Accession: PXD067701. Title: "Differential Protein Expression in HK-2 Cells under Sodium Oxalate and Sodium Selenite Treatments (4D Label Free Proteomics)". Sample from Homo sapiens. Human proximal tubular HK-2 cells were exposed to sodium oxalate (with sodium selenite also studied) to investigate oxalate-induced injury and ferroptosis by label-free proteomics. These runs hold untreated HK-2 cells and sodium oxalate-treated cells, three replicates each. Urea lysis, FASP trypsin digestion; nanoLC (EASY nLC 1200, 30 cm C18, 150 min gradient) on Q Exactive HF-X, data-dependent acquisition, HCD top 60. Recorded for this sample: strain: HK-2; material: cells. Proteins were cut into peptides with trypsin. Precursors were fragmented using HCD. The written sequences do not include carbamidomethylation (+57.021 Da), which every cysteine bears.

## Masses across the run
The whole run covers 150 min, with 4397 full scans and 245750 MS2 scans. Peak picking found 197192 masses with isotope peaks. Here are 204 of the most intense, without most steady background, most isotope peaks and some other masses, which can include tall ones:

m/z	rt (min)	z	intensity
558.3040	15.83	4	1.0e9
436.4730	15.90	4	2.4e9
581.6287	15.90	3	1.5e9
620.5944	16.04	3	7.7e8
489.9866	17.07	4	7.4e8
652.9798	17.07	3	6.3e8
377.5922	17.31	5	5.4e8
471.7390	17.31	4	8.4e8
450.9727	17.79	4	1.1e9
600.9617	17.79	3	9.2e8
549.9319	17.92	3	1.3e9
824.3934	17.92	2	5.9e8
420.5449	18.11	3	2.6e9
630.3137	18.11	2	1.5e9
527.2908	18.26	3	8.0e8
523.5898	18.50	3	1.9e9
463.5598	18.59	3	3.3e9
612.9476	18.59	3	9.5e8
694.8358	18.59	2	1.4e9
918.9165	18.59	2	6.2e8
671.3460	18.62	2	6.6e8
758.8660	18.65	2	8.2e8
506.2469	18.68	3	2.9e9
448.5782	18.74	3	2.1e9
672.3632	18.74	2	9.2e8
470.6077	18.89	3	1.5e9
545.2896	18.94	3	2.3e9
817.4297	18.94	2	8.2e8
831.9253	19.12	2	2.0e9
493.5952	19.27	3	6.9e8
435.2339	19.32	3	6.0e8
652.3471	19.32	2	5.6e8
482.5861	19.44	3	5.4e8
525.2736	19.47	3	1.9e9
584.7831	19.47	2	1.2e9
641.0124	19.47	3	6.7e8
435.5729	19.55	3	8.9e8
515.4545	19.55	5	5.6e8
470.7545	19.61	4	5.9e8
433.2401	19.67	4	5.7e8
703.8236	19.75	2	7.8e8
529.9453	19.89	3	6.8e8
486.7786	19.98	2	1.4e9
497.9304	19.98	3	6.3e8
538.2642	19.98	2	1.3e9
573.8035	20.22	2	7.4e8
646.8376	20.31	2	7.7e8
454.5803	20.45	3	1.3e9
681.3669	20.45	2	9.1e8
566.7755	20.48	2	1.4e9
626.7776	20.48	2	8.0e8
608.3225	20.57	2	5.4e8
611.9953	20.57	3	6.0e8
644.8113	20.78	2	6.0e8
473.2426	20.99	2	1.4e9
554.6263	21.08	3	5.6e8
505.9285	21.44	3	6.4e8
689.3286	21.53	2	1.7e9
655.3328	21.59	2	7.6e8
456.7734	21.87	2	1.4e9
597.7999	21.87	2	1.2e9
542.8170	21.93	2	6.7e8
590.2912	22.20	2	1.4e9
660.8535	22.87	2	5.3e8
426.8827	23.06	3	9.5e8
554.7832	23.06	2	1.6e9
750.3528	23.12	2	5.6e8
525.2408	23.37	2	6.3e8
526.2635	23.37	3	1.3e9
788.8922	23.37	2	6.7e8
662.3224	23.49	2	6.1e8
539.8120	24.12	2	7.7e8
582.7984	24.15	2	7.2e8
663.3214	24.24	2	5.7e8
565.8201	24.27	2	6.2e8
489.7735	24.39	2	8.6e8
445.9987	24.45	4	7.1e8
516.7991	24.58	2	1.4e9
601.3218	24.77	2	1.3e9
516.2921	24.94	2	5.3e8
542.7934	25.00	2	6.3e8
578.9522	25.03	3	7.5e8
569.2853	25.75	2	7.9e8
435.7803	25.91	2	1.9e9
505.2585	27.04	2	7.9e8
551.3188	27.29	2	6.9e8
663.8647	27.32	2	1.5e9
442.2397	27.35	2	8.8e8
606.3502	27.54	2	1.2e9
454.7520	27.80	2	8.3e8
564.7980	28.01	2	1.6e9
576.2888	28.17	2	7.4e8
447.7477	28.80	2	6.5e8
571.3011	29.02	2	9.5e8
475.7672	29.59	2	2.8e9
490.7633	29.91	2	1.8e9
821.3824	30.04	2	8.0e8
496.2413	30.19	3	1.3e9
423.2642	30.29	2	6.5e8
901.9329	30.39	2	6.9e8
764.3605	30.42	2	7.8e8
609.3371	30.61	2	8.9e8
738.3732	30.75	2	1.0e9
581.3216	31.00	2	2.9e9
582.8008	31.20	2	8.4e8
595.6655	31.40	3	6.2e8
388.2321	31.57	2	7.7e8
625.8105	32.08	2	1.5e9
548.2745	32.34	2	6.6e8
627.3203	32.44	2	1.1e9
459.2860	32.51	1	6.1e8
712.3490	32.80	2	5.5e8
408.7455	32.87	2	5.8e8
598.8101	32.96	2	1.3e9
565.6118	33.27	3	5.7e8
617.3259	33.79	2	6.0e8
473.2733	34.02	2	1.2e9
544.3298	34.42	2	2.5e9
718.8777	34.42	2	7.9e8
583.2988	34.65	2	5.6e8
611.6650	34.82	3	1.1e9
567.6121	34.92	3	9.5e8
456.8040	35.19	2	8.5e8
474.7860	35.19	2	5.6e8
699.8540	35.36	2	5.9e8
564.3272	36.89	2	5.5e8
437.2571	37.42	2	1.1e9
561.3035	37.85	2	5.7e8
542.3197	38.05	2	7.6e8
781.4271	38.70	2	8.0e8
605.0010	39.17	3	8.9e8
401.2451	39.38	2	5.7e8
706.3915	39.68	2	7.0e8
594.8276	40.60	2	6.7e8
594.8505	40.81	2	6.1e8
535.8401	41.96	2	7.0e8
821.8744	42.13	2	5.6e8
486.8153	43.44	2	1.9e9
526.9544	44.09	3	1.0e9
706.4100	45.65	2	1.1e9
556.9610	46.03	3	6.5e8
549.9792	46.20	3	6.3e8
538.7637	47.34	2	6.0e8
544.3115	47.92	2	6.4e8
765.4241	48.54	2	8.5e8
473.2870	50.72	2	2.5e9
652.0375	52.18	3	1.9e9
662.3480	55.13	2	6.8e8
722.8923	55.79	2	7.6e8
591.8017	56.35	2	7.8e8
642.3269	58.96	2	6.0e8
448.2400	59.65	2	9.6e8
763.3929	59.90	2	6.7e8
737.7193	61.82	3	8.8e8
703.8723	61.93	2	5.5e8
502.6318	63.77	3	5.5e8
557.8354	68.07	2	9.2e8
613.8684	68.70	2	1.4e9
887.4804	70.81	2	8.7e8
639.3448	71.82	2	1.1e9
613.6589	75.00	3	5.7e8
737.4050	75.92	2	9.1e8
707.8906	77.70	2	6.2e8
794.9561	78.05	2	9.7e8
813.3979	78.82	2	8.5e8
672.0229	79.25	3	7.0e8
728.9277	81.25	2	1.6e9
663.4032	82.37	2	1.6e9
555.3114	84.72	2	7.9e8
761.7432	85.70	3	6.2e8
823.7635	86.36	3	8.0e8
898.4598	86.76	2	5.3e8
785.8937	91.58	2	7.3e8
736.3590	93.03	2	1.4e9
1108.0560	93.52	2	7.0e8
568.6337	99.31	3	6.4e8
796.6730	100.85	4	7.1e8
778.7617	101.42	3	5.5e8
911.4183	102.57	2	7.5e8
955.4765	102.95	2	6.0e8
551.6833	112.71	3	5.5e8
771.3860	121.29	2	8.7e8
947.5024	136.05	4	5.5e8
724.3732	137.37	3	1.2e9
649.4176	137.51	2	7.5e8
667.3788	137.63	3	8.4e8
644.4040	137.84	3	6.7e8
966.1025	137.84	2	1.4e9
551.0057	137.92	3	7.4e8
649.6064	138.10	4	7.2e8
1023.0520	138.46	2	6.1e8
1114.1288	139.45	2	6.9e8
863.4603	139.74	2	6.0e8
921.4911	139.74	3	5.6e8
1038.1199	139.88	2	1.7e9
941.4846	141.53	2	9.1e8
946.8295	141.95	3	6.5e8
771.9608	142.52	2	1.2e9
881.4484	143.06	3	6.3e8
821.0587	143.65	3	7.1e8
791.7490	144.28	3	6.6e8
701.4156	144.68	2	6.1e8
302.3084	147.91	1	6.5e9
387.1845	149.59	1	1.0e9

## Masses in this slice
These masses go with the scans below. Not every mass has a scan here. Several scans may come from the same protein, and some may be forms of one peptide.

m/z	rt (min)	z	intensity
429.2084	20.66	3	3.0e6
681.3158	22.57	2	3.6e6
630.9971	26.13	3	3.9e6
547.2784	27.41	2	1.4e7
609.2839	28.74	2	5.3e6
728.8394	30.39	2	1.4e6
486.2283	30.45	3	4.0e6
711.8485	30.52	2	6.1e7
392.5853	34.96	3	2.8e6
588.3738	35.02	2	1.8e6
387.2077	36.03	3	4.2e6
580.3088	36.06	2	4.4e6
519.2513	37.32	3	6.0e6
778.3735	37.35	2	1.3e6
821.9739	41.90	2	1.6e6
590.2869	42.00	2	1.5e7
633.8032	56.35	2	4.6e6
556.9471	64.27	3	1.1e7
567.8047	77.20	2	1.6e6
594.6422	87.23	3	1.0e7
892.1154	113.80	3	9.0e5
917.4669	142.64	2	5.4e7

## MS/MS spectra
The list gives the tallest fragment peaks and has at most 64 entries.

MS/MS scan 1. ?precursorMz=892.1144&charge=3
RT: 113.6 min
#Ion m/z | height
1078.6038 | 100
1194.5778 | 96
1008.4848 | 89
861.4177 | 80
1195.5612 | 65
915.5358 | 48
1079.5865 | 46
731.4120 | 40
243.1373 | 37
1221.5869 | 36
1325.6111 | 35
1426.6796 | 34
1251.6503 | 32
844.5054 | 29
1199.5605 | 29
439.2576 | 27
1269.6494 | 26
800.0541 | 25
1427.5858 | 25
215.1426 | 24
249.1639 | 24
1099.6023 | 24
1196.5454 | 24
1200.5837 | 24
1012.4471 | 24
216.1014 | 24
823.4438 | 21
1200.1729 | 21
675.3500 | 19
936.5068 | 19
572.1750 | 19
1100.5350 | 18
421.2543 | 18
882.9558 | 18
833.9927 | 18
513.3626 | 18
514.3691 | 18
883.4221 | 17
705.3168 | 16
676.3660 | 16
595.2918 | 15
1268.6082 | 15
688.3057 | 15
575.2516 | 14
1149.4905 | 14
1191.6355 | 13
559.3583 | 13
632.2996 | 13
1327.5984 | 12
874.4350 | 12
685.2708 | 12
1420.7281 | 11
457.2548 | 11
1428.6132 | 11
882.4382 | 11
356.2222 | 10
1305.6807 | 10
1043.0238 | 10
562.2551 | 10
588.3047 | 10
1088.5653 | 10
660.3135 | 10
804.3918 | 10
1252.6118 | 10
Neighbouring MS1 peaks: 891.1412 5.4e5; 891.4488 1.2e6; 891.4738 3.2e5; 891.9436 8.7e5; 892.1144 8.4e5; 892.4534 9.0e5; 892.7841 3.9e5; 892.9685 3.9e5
First choice: YLPTDTLLNHMLIHGLSCPYCR - 60%
From: Activity-dependent neuroprotector homeobox protein (ADNP, Q9H2P0), if the peptide is right
Annotation:
1012.4471: y8+
1149.4905: y9+
575.2516: y9++
1043.0238: y17++
1100.5350: y18++
1199.5605: y20++
800.0541: y20+++
457.2548: b4-H2O+
823.4438: b14-NH3++
249.1639: a2+

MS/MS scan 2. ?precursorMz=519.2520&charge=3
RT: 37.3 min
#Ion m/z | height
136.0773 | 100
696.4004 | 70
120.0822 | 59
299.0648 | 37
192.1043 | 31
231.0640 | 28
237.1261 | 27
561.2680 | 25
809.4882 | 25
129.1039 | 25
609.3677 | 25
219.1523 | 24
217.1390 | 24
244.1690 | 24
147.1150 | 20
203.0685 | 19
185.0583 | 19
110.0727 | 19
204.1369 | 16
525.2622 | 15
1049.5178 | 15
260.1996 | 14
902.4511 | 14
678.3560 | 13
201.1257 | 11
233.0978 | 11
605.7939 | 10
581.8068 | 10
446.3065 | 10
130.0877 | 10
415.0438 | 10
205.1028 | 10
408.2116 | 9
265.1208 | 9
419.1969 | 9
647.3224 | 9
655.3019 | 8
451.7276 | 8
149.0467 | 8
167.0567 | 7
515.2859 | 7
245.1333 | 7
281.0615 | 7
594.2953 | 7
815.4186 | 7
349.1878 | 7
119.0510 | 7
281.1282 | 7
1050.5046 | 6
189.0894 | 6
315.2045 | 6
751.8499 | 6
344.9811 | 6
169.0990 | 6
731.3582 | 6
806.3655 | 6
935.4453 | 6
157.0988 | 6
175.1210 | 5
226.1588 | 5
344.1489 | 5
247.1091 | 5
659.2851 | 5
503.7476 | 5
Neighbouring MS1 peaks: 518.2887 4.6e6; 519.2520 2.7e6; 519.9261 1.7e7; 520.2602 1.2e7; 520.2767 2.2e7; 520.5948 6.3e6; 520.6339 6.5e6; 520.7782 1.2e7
First choice: VFSTDAGFHFAGDGK - 95%
From: Integrin beta-1 (ITGB1, P05556)
Annotation:
147.1150: y1+
204.1369: y2+
594.2953: y6+
731.3582: y7+
935.4453: y9+
503.7476: y10++
655.3019: y13++
129.1039: y1-H2O+
130.0877: y1-NH3+
219.1523: a2+
110.0727: imm(H)
120.0822: imm(F)

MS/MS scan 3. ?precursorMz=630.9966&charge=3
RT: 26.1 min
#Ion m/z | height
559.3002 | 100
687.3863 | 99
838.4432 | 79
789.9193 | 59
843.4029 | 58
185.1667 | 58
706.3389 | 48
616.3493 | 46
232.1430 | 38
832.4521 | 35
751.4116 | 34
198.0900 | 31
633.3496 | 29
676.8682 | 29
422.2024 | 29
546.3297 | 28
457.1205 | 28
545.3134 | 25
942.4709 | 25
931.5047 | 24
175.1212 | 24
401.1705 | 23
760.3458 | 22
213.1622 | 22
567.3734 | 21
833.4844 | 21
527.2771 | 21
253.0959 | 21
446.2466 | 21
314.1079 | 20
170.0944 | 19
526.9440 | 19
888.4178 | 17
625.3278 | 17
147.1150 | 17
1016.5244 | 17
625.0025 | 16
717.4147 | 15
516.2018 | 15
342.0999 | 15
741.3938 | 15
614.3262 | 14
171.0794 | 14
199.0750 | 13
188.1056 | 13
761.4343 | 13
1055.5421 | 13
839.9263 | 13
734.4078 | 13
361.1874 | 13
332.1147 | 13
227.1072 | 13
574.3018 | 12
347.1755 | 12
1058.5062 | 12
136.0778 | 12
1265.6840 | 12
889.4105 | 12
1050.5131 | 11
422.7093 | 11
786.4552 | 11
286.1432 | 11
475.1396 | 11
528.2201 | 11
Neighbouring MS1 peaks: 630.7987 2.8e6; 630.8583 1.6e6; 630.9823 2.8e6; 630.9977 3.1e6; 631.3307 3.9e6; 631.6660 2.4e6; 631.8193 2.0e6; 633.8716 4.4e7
First choice: QSPPESPILVHCSAGVGR - 99%
From: Receptor-type tyrosine-protein phosphatase eta (PTPRJ, Q12913)
Annotation:
175.1212: y1+
232.1430: y2+
706.3389: y7+
843.4029: y8+
422.2024: y8++
942.4709: y9+
1055.5421: y10+
1265.6840: y12+
633.3496: y12++
676.8682: y13++
741.3938: y14++
789.9193: y15++
526.9440: y15+++
838.4432: y16++
559.3002: y16+++
198.0900: b2-H2O+
199.0750: b2-NH3+
931.5047: b9-H2O+
188.1056: a2+
625.3278: p-NH3+++
527.2771: y15+++ 13C

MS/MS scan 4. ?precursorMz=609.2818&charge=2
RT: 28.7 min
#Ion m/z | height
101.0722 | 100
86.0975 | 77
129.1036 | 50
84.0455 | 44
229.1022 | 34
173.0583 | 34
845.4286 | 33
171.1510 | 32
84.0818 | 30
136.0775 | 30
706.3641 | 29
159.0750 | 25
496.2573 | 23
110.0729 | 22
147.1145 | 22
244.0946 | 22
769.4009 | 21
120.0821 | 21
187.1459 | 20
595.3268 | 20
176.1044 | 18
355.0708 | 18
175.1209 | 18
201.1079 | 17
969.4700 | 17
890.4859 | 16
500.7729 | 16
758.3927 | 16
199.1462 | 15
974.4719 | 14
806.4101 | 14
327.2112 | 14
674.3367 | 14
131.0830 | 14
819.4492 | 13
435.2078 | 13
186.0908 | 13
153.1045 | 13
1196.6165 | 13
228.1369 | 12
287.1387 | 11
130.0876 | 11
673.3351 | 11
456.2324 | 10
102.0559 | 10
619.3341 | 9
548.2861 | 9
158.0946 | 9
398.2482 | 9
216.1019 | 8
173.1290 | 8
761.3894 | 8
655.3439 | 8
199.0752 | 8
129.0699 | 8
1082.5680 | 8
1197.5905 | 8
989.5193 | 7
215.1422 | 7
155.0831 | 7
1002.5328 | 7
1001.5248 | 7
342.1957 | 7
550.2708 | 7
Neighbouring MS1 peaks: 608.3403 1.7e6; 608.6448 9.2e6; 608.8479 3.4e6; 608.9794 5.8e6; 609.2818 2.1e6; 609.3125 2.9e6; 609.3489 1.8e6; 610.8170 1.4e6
First choice: DGAESYVSFSR - 99%
From: Receptor-type tyrosine-protein phosphatase eta (PTPRJ, Q12913)
Annotation:
175.1209: y1+
496.2573: y4+
595.3268: y5+
758.3927: y6+
845.4286: y7+
974.4719: y8+
173.0583: b2+
244.0946: b3+
158.0946: y1-NH3+
216.1019: a3+
84.0455: imm(E-H2O)
102.0559: imm(E)
120.0821: imm(F)
136.0775: imm(Y)

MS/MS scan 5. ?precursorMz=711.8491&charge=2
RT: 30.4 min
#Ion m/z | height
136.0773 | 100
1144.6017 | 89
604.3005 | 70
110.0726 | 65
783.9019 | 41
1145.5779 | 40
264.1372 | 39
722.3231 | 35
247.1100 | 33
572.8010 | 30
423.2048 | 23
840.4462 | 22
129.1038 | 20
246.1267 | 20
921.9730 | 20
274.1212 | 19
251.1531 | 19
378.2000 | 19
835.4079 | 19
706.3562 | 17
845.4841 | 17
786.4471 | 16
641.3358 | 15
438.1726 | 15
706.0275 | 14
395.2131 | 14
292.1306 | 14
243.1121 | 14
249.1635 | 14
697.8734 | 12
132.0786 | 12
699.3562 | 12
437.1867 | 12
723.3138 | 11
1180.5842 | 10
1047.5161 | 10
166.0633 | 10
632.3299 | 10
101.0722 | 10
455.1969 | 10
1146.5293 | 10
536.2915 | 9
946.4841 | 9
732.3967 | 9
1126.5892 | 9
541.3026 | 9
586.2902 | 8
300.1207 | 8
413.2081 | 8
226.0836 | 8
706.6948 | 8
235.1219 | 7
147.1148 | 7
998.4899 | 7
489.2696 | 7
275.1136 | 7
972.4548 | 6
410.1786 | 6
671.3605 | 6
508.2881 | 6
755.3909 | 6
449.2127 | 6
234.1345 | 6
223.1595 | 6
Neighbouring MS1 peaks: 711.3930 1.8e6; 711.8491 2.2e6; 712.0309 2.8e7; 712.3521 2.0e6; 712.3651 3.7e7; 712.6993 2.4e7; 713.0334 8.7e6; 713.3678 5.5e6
First choice: NQSFCPTVNLDK - 90%
From: Large ribosomal subunit protein uL15 (RPL27A, P46776)
Annotation:
147.1148: y1+
489.2696: y4+
786.4471: y7+
946.4841: y8+
1180.5842: y10+
243.1121: b2+
129.1038: y1-H2O+
226.0836: b2-NH3+
101.0722: imm(Q)

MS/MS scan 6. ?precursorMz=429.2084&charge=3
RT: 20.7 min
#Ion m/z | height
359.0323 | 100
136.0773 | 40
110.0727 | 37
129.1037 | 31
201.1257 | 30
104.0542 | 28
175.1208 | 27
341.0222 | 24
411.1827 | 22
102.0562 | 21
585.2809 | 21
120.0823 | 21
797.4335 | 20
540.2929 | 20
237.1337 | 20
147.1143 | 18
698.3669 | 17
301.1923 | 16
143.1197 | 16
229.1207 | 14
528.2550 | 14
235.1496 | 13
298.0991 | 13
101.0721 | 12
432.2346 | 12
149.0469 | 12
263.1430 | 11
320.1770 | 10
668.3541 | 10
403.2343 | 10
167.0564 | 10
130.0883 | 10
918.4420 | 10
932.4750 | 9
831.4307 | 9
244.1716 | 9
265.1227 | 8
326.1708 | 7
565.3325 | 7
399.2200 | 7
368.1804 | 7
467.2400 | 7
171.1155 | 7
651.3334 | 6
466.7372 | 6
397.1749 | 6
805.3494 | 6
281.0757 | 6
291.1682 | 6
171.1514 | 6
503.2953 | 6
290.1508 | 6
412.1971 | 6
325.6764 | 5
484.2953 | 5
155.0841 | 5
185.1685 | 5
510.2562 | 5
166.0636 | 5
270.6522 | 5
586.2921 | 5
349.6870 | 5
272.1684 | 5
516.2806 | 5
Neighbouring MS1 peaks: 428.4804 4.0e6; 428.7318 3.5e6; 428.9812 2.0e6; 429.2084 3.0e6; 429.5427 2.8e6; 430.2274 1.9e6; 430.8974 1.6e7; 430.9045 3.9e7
First choice: MVHIDEEMGPK - 99%
From: Activity-dependent neuroprotector homeobox protein (ADNP, Q9H2P0)
Annotation:
147.1143: y1+
244.1716: y2+
301.1923: y3+
432.2346: y4+
805.3494: y7+
918.4420: y8+
528.2550: y9++
368.1804: b3+
129.1037: y1-H2O+
130.0883: y1-NH3+
102.0562: imm(E)
104.0542: imm(M)
110.0727: imm(H)

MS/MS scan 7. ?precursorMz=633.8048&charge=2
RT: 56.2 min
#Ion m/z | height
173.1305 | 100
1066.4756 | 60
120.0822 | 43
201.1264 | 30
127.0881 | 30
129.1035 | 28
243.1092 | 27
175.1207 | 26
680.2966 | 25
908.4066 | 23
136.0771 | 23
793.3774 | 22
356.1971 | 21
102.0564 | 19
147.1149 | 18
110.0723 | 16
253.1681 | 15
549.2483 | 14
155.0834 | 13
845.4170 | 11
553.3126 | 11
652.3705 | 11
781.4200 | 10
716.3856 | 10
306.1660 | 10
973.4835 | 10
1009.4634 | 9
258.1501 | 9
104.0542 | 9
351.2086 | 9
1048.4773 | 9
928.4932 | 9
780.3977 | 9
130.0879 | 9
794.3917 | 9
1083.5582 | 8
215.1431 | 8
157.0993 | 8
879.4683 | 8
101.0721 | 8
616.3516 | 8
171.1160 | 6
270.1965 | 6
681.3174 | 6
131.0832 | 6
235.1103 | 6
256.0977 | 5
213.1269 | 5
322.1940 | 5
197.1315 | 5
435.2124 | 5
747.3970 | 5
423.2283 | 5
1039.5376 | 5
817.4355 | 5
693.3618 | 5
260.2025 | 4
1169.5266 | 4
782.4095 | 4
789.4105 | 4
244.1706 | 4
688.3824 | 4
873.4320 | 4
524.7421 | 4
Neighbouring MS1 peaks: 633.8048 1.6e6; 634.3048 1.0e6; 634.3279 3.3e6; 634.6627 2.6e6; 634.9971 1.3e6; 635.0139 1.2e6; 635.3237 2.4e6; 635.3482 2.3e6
First choice: SLGTDLMNEMR - 99%
From: Integrin beta-1 (ITGB1, P05556)
Annotation:
175.1207: y1+
306.1660: y2+
435.2124: y3+
549.2483: y4+
680.2966: y5+
793.3774: y6+
908.4066: y7+
1009.4634: y8+
1066.4756: y9+
201.1264: b2+
258.1501: b3+
1048.4773: y9-H2O+
524.7421: y9-H2O++
173.1305: a2+
102.0564: imm(E)
104.0542: imm(M)

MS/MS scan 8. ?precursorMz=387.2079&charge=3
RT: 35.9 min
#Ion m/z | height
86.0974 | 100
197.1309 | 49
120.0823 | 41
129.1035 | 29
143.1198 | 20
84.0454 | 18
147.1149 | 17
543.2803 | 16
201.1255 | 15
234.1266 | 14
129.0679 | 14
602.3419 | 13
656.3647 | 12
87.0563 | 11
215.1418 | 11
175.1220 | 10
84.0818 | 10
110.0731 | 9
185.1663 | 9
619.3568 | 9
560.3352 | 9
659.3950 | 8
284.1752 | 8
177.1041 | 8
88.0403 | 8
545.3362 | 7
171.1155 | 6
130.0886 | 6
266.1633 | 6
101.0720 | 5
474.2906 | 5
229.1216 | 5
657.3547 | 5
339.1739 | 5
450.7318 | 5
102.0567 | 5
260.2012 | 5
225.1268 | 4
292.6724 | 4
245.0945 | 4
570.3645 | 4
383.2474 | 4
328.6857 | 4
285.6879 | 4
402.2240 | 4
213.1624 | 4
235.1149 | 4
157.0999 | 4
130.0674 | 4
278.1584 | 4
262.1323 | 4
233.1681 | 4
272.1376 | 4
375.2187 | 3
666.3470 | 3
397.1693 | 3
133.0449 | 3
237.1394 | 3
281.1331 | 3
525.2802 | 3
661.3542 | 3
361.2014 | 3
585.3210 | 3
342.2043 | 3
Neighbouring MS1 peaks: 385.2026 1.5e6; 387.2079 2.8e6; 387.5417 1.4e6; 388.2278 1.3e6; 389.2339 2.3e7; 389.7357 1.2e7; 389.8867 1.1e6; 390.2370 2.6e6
First choice: EINFLCVHK - 99%
From: Glycylpeptide N-tetradecanoyltransferase 1 (NMT1, P30419) (or a close relative)
Annotation:
147.1149: y1+
284.1752: y2+
383.2474: y3+
543.2803: y4+
656.3647: y5+
328.6857: y5++
402.2240: y6++
129.1035: y1-H2O+
130.0886: y1-NH3+
266.1633: y2-H2O+
450.7318: y7-NH3++
225.1268: b2-H2O+
339.1739: b3-H2O+
102.0567: a1+
215.1418: a2+
397.1693: internal CVH
84.0454: imm(E-H2O)
84.0818: imm(K-NH3)
86.0974: imm(L/I)
87.0563: imm(N)
110.0731: imm(H)
120.0823: imm(F)
133.0449: imm(C(cam))

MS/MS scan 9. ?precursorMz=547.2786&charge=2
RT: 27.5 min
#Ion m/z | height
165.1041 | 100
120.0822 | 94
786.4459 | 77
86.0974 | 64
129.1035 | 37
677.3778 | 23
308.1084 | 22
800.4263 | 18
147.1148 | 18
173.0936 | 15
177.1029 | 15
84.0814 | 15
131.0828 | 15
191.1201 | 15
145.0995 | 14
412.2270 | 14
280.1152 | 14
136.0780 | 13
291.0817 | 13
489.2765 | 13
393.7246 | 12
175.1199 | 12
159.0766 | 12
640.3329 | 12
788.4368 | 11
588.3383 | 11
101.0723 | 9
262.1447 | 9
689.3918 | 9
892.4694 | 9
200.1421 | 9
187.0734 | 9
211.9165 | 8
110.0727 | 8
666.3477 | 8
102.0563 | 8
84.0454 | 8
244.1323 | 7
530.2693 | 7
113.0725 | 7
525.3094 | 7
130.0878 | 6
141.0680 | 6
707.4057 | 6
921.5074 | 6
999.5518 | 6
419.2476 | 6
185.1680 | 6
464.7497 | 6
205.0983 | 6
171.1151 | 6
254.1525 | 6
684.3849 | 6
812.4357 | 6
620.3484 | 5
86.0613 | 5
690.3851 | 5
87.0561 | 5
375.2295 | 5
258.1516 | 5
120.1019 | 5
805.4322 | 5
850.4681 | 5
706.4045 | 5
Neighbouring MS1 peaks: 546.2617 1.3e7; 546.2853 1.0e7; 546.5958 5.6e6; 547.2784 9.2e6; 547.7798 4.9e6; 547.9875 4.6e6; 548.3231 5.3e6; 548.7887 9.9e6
Against scan 5, this peptide measures about 329.14 Da lighter. Recurring here: that scan's y1+, y4+ and y7+.
First choice: FCPTVNLDK - 99%
From: Large ribosomal subunit protein uL15 (RPL27A, P46776)
Annotation:
147.1148: y1+
262.1447: y2+
375.2295: y3+
489.2765: y4+
588.3383: y5+
689.3918: y6+
786.4459: y7+
393.7246: y7++
308.1084: b2+
129.1035: y1-H2O+
130.0878: y1-NH3+
244.1323: y2-H2O+
280.1152: a2+
412.2270: internal PTVN
525.3094: internal PTVNL
84.0814: imm(K-NH3)
86.0974: imm(L/I)
87.0561: imm(N)
120.0822: imm(F)

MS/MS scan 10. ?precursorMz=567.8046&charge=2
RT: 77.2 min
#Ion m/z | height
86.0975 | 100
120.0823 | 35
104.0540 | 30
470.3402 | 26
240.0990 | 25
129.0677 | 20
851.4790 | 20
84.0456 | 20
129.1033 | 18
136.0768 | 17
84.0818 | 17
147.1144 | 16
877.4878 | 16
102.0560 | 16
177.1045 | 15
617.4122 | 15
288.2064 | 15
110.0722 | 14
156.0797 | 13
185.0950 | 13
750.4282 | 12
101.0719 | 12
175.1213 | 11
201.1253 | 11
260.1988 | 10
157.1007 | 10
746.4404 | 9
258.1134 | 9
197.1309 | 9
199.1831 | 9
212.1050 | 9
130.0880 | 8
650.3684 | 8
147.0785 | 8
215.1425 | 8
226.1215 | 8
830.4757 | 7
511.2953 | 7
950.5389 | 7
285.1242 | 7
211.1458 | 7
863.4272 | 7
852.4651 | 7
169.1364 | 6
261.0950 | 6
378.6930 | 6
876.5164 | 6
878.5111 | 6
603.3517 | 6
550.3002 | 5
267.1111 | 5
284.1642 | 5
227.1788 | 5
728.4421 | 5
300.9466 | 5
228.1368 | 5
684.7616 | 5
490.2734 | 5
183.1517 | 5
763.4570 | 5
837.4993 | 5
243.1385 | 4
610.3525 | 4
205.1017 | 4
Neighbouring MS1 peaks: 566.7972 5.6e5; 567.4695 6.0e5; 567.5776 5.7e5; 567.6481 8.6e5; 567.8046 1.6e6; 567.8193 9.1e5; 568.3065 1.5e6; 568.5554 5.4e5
First choice: EQMEFPLLK - 99%
From: Activity-dependent neuroprotector homeobox protein (ADNP, Q9H2P0)
Annotation:
147.1144: y1+
260.1988: y2+
470.3402: y4+
617.4122: y5+
746.4404: y6+
877.4878: y7+
258.1134: b2+
129.1033: y1-H2O+
130.0880: y1-NH3+
728.4421: y6-H2O+
240.0990: b2-H2O+
102.0560: a1+
183.1517: internal PL-CO
199.1831: internal LL-CO
211.1458: internal PL
227.1788: internal LL
261.0950: internal ME
84.0456: imm(E-H2O)
84.0818: imm(K-NH3)
86.0975: imm(L/I)
101.0719: imm(Q)
104.0540: imm(M)
120.0823: imm(F)

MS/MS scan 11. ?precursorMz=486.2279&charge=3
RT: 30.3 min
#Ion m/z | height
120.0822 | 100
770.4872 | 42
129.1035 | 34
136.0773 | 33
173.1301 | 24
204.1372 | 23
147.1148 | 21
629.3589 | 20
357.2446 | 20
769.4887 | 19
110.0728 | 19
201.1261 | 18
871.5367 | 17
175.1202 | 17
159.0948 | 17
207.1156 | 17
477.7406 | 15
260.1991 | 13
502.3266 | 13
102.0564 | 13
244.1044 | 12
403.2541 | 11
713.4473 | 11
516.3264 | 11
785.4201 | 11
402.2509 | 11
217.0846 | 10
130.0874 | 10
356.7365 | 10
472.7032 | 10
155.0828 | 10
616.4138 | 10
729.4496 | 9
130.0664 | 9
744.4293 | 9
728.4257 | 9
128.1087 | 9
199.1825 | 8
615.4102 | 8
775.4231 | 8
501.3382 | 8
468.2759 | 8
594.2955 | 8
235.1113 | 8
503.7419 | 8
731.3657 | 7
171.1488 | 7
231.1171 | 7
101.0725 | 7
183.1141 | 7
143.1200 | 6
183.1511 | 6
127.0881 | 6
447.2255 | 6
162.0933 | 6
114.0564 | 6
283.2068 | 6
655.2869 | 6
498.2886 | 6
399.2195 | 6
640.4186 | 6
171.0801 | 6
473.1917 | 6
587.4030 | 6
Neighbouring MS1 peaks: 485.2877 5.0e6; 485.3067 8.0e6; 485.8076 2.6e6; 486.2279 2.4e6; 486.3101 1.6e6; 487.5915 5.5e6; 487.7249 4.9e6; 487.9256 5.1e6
Against scan 2, this peptide measures about 99.07 Da lighter. Recurring here: scan 2's y1+, y2+, y6+ and y10++.
First choice: FSTDAGFHFAGDGK - 95%
From: Integrin beta-1 (ITGB1, P05556)
Annotation:
147.1148: y1+
204.1372: y2+
447.2255: y5+
594.2955: y6+
503.7419: y10++
235.1113: b2+
129.1035: y1-H2O+
130.0874: y1-NH3+
207.1156: a2+
110.0728: imm(H)
120.0822: imm(F)

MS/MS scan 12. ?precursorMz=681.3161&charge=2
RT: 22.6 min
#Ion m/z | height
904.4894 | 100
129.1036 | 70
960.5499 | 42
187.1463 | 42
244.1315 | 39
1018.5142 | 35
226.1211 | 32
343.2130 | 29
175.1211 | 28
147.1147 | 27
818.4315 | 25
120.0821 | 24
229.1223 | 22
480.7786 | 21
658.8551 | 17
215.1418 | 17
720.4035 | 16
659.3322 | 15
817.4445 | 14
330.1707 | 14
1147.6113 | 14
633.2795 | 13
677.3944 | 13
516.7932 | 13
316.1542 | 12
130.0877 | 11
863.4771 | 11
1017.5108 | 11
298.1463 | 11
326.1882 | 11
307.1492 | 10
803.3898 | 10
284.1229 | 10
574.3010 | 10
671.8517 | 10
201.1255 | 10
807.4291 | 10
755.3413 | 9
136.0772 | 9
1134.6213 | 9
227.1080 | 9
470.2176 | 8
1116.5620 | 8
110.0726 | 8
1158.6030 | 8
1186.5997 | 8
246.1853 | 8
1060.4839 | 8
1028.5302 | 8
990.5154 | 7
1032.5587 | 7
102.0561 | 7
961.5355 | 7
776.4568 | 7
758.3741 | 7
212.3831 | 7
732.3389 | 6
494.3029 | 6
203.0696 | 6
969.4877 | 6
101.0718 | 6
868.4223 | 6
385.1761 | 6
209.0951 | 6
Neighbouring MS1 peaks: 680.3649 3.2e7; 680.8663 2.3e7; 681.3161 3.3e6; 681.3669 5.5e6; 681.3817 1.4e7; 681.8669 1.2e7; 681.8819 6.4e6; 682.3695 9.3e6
First choice: DSVEQAVYYCK - 90%
From: Activity-dependent neuroprotector homeobox protein (ADNP, Q9H2P0)
Annotation:
147.1147: y1+
307.1492: y2+
470.2176: y3+
633.2795: y4+
732.3389: y5+
803.3898: y6+
1060.4839: y8+
203.0696: b2+
129.1036: y1-H2O+
130.0877: y1-NH3+
284.1229: b3-H2O+
101.0718: imm(Q)
102.0561: imm(E)
136.0772: imm(Y)

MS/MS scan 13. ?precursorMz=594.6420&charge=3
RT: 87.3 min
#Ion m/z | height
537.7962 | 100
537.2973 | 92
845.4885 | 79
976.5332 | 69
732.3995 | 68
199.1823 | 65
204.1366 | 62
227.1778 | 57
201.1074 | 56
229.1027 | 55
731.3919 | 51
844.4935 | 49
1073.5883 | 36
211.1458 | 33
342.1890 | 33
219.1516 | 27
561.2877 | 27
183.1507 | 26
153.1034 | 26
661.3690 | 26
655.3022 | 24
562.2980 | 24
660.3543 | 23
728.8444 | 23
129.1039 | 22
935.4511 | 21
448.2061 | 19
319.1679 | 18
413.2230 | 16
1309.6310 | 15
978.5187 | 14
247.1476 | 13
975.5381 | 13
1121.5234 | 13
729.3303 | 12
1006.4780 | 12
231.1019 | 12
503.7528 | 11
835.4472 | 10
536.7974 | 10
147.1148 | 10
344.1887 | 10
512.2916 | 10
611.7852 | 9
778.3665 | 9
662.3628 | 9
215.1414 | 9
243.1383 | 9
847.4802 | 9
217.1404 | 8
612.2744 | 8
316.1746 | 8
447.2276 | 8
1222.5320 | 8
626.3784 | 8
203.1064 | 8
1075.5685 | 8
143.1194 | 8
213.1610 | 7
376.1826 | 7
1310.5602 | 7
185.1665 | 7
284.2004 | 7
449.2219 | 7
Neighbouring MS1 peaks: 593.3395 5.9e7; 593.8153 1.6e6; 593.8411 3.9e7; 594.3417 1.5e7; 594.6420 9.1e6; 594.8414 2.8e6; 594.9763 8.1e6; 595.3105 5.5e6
Relative to scan 2, this peptide measures about 226.17 Da heavier. The peaks in common include scan 2's y1+, y2+, y9+, y10++ and y13++.
First choice: LLVFSTDAGFHFAGDGK - 99%
From: Integrin beta-1 (ITGB1, P05556)
Annotation:
147.1148: y1+
204.1366: y2+
319.1679: y3+
376.1826: y4+
447.2276: y5+
935.4511: y9+
1006.4780: y10+
503.7528: y10++
1121.5234: y11+
1222.5320: y12+
611.7852: y12++
655.3022: y13++
728.8444: y14++
778.3665: y15++
227.1778: b2+
847.4802: b8+
129.1039: y1-H2O+
199.1823: a2+

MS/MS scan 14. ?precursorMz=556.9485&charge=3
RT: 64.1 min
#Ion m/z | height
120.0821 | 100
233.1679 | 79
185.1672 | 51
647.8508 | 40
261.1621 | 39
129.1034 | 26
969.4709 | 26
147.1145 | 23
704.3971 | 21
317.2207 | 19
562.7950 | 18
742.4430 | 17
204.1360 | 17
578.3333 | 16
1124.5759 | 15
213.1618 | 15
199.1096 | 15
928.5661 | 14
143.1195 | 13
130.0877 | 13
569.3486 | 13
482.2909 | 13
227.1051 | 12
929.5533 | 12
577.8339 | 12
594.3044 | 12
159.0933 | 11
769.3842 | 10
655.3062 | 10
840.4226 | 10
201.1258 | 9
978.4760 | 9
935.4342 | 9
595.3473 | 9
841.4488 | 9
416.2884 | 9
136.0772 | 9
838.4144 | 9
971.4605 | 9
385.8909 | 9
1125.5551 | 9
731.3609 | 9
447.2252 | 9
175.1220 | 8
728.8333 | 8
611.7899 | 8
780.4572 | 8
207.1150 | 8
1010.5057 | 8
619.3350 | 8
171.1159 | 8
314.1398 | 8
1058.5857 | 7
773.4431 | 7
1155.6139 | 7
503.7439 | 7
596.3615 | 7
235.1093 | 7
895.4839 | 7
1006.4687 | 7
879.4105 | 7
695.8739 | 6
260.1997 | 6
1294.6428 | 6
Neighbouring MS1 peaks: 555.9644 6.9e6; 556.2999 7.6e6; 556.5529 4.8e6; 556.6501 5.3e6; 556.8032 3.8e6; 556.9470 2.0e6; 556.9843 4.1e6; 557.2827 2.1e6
Compared with scan 13, the neutral mass is about 113.08 Da lighter. The peaks in common include scan 13's y1+, y2+, y5+, y9+, y10+, y10++, y13++ and y14++.
First choice: LVFSTDAGFHFAGDGK - 99%
From: Integrin beta-1 (ITGB1, P05556)
Annotation:
147.1145: y1+
204.1360: y2+
447.2252: y5+
594.3044: y6+
731.3609: y7+
935.4342: y9+
1006.4687: y10+
503.7439: y10++
655.3062: y13++
728.8333: y14++
213.1618: b2+
611.7899: b11++
129.1034: y1-H2O+
130.0877: y1-NH3+
185.1672: a2+
120.0821: imm(F)

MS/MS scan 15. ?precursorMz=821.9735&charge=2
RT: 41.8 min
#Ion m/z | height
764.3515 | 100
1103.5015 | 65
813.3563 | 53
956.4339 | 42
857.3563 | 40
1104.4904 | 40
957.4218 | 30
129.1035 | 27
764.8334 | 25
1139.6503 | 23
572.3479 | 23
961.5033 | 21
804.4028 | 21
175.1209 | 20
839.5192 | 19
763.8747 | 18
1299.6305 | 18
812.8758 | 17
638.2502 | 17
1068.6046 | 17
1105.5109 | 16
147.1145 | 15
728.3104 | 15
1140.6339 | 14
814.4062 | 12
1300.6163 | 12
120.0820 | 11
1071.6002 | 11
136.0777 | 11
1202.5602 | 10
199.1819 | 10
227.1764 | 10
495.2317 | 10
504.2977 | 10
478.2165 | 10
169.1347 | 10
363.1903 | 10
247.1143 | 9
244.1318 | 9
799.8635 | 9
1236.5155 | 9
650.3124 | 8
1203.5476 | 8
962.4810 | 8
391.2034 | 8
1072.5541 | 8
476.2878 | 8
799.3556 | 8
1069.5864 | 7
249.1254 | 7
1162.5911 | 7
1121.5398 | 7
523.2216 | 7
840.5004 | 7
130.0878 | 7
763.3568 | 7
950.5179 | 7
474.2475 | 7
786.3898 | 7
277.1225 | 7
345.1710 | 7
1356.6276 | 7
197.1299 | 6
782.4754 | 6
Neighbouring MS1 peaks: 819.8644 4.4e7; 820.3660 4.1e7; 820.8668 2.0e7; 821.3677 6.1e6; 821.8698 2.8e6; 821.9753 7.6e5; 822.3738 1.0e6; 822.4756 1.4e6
First choice: KDFIATQGPLPNTLK - 90%
From: Receptor-type tyrosine-protein phosphatase eta (PTPRJ, Q12913)
Annotation:
147.1145: y1+
572.3479: y5+
782.4754: y7+
839.5192: y8+
1068.6046: y10+
1139.6503: y11+
244.1318: b2+
391.2034: b3+
1071.6002: b10+
129.1035: y1-H2O+
130.0878: y1-NH3+
120.0820: imm(F)

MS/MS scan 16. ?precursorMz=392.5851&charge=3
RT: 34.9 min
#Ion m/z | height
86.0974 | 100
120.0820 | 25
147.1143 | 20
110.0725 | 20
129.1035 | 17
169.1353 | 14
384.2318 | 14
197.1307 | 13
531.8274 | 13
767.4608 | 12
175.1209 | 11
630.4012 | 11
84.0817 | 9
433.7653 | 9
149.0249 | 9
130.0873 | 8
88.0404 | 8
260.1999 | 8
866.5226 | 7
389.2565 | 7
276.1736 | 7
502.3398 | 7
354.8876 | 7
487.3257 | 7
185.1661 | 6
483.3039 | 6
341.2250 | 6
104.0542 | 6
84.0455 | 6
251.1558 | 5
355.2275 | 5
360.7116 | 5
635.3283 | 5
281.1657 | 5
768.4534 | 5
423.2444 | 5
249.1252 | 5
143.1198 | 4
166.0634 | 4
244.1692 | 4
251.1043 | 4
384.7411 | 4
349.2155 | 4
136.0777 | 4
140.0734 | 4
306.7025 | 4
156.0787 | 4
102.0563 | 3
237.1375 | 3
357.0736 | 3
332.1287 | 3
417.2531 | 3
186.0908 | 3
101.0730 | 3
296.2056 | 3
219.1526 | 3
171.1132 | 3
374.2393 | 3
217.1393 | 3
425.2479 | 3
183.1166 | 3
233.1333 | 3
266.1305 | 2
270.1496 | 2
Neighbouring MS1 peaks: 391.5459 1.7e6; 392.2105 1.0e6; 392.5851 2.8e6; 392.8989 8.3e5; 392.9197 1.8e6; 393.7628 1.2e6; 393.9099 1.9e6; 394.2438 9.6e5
First choice: IPVVHQLLTR - 99%
From: Glycylpeptide N-tetradecanoyltransferase 1 (NMT1, P30419)
Annotation:
175.1209: y1+
276.1736: y2+
389.2565: y3+
502.3398: y4+
630.4012: y5+
767.4608: y6+
384.2318: y6++
866.5226: y7+
433.7653: y7++
483.3039: y8++
531.8274: y9++
354.8876: y9+++
306.7025: y5-H2O++
425.2479: y7-NH3++
169.1353: internal PV-CO
197.1307: internal PV
237.1375: internal VH
84.0455: imm(Q-NH3)
86.0974: imm(L/I)
101.0730: imm(Q)
110.0725: imm(H)

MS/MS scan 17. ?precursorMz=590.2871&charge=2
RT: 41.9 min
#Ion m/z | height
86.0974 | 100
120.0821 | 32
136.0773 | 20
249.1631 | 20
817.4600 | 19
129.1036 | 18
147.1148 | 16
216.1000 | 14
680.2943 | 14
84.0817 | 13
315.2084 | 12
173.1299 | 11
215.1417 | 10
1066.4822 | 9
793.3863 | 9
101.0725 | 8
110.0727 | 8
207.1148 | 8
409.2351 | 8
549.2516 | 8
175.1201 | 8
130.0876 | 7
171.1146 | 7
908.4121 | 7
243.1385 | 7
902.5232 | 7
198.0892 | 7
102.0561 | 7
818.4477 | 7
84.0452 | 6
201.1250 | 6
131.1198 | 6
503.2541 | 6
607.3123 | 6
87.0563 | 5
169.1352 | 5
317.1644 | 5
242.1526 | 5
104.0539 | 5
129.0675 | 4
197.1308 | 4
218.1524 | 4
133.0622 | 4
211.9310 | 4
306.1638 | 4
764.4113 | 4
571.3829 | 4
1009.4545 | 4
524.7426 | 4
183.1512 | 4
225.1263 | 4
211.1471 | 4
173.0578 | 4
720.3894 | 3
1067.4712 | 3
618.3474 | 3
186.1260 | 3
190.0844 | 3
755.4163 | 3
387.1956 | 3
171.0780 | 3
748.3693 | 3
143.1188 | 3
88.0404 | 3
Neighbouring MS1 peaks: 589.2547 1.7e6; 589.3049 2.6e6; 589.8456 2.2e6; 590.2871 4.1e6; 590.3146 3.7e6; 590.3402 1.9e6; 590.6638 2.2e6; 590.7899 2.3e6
Against scan 7, this peptide measures about 87.04 Da lighter. The peaks in common include scan 7's y1+, y2+, y4+, y5+, y6+, y7+, y8+ and y9+. Shifted by that mass: that scan's b3+ to 171.1146 (b2+ here).
First choice: LGTDLMNEMR - 95%
From: Integrin beta-1 (ITGB1, P05556)
Annotation:
175.1201: y1+
306.1638: y2+
549.2516: y4+
680.2943: y5+
793.3863: y6+
908.4121: y7+
1009.4545: y8+
1066.4822: y9+
171.1146: b2+
387.1956: b4+
524.7426: y9-H2O++
143.1188: a2+
84.0452: imm(E-H2O)
86.0974: imm(L/I)
87.0563: imm(N)
88.0404: imm(D)
102.0561: imm(E)
104.0539: imm(M)

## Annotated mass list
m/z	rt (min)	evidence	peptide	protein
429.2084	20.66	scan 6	MVHIDEEMGPK	ADNP
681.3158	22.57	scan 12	DSVEQAVYYCK	ADNP
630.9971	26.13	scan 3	QSPPESPILVHCSAGVGR	PTPRJ
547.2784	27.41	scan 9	FCPTVNLDK	RPL27A
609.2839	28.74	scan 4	DGAESYVSFSR	PTPRJ
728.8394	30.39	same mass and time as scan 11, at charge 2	FSTDAGFHFAGDGK	ITGB1
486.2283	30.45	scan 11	FSTDAGFHFAGDGK	ITGB1
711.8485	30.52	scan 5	NQSFCPTVNLDK	RPL27A
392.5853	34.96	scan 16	IPVVHQLLTR	NMT1
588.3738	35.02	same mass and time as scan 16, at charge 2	IPVVHQLLTR	NMT1
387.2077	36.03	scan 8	EINFLCVHK	NMT1 (or a close relative)
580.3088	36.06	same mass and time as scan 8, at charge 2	EINFLCVHK	NMT1 (or a close relative)
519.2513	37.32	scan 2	VFSTDAGFHFAGDGK	ITGB1
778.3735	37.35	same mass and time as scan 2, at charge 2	VFSTDAGFHFAGDGK	ITGB1
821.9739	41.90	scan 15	KDFIATQGPLPNTLK	PTPRJ
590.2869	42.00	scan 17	LGTDLMNEMR	ITGB1
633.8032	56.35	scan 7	SLGTDLMNEMR	ITGB1
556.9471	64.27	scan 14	LVFSTDAGFHFAGDGK	ITGB1
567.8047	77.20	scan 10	EQMEFPLLK	ADNP
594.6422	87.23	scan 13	LLVFSTDAGFHFAGDGK	ITGB1
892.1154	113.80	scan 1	YLPTDTLLNHMLIHGLSCPYCR (uncertain)	ADNP, if the peptide is right
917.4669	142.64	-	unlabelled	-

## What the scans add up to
- Scans 2, 7, 11, 13, 14 and 17: 6 peptides of Integrin beta-1 (ITGB1, P05556). These scans cover residues 164-174 and 273-289 of its 798 residues.
- Scans 3, 4 and 15: 3 peptides of Receptor-type tyrosine-protein phosphatase eta (PTPRJ, Q12913). These scans cover residues 949-959, 1107-1121 and 1228-1245 of its 1337 residues.
- Scans 5 and 9: 2 peptides of Large ribosomal subunit protein uL15 (RPL27A, P46776). These scans cover residues 66-77 of its 148 residues.
- Scans 6, 10 and 12: 3 peptides of Activity-dependent neuroprotector homeobox protein (ADNP, Q9H2P0). These scans cover residues 158-168, 533-543 and 720-728 of its 1102 residues. Scan 1 may belong here too.
- Scans 8 and 16: 2 peptides of Glycylpeptide N-tetradecanoyltransferase 1 (NMT1, P30419). These scans cover residues 244-252 and 346-355 of its 496 residues. 1 of the peptides could also come from a close relative.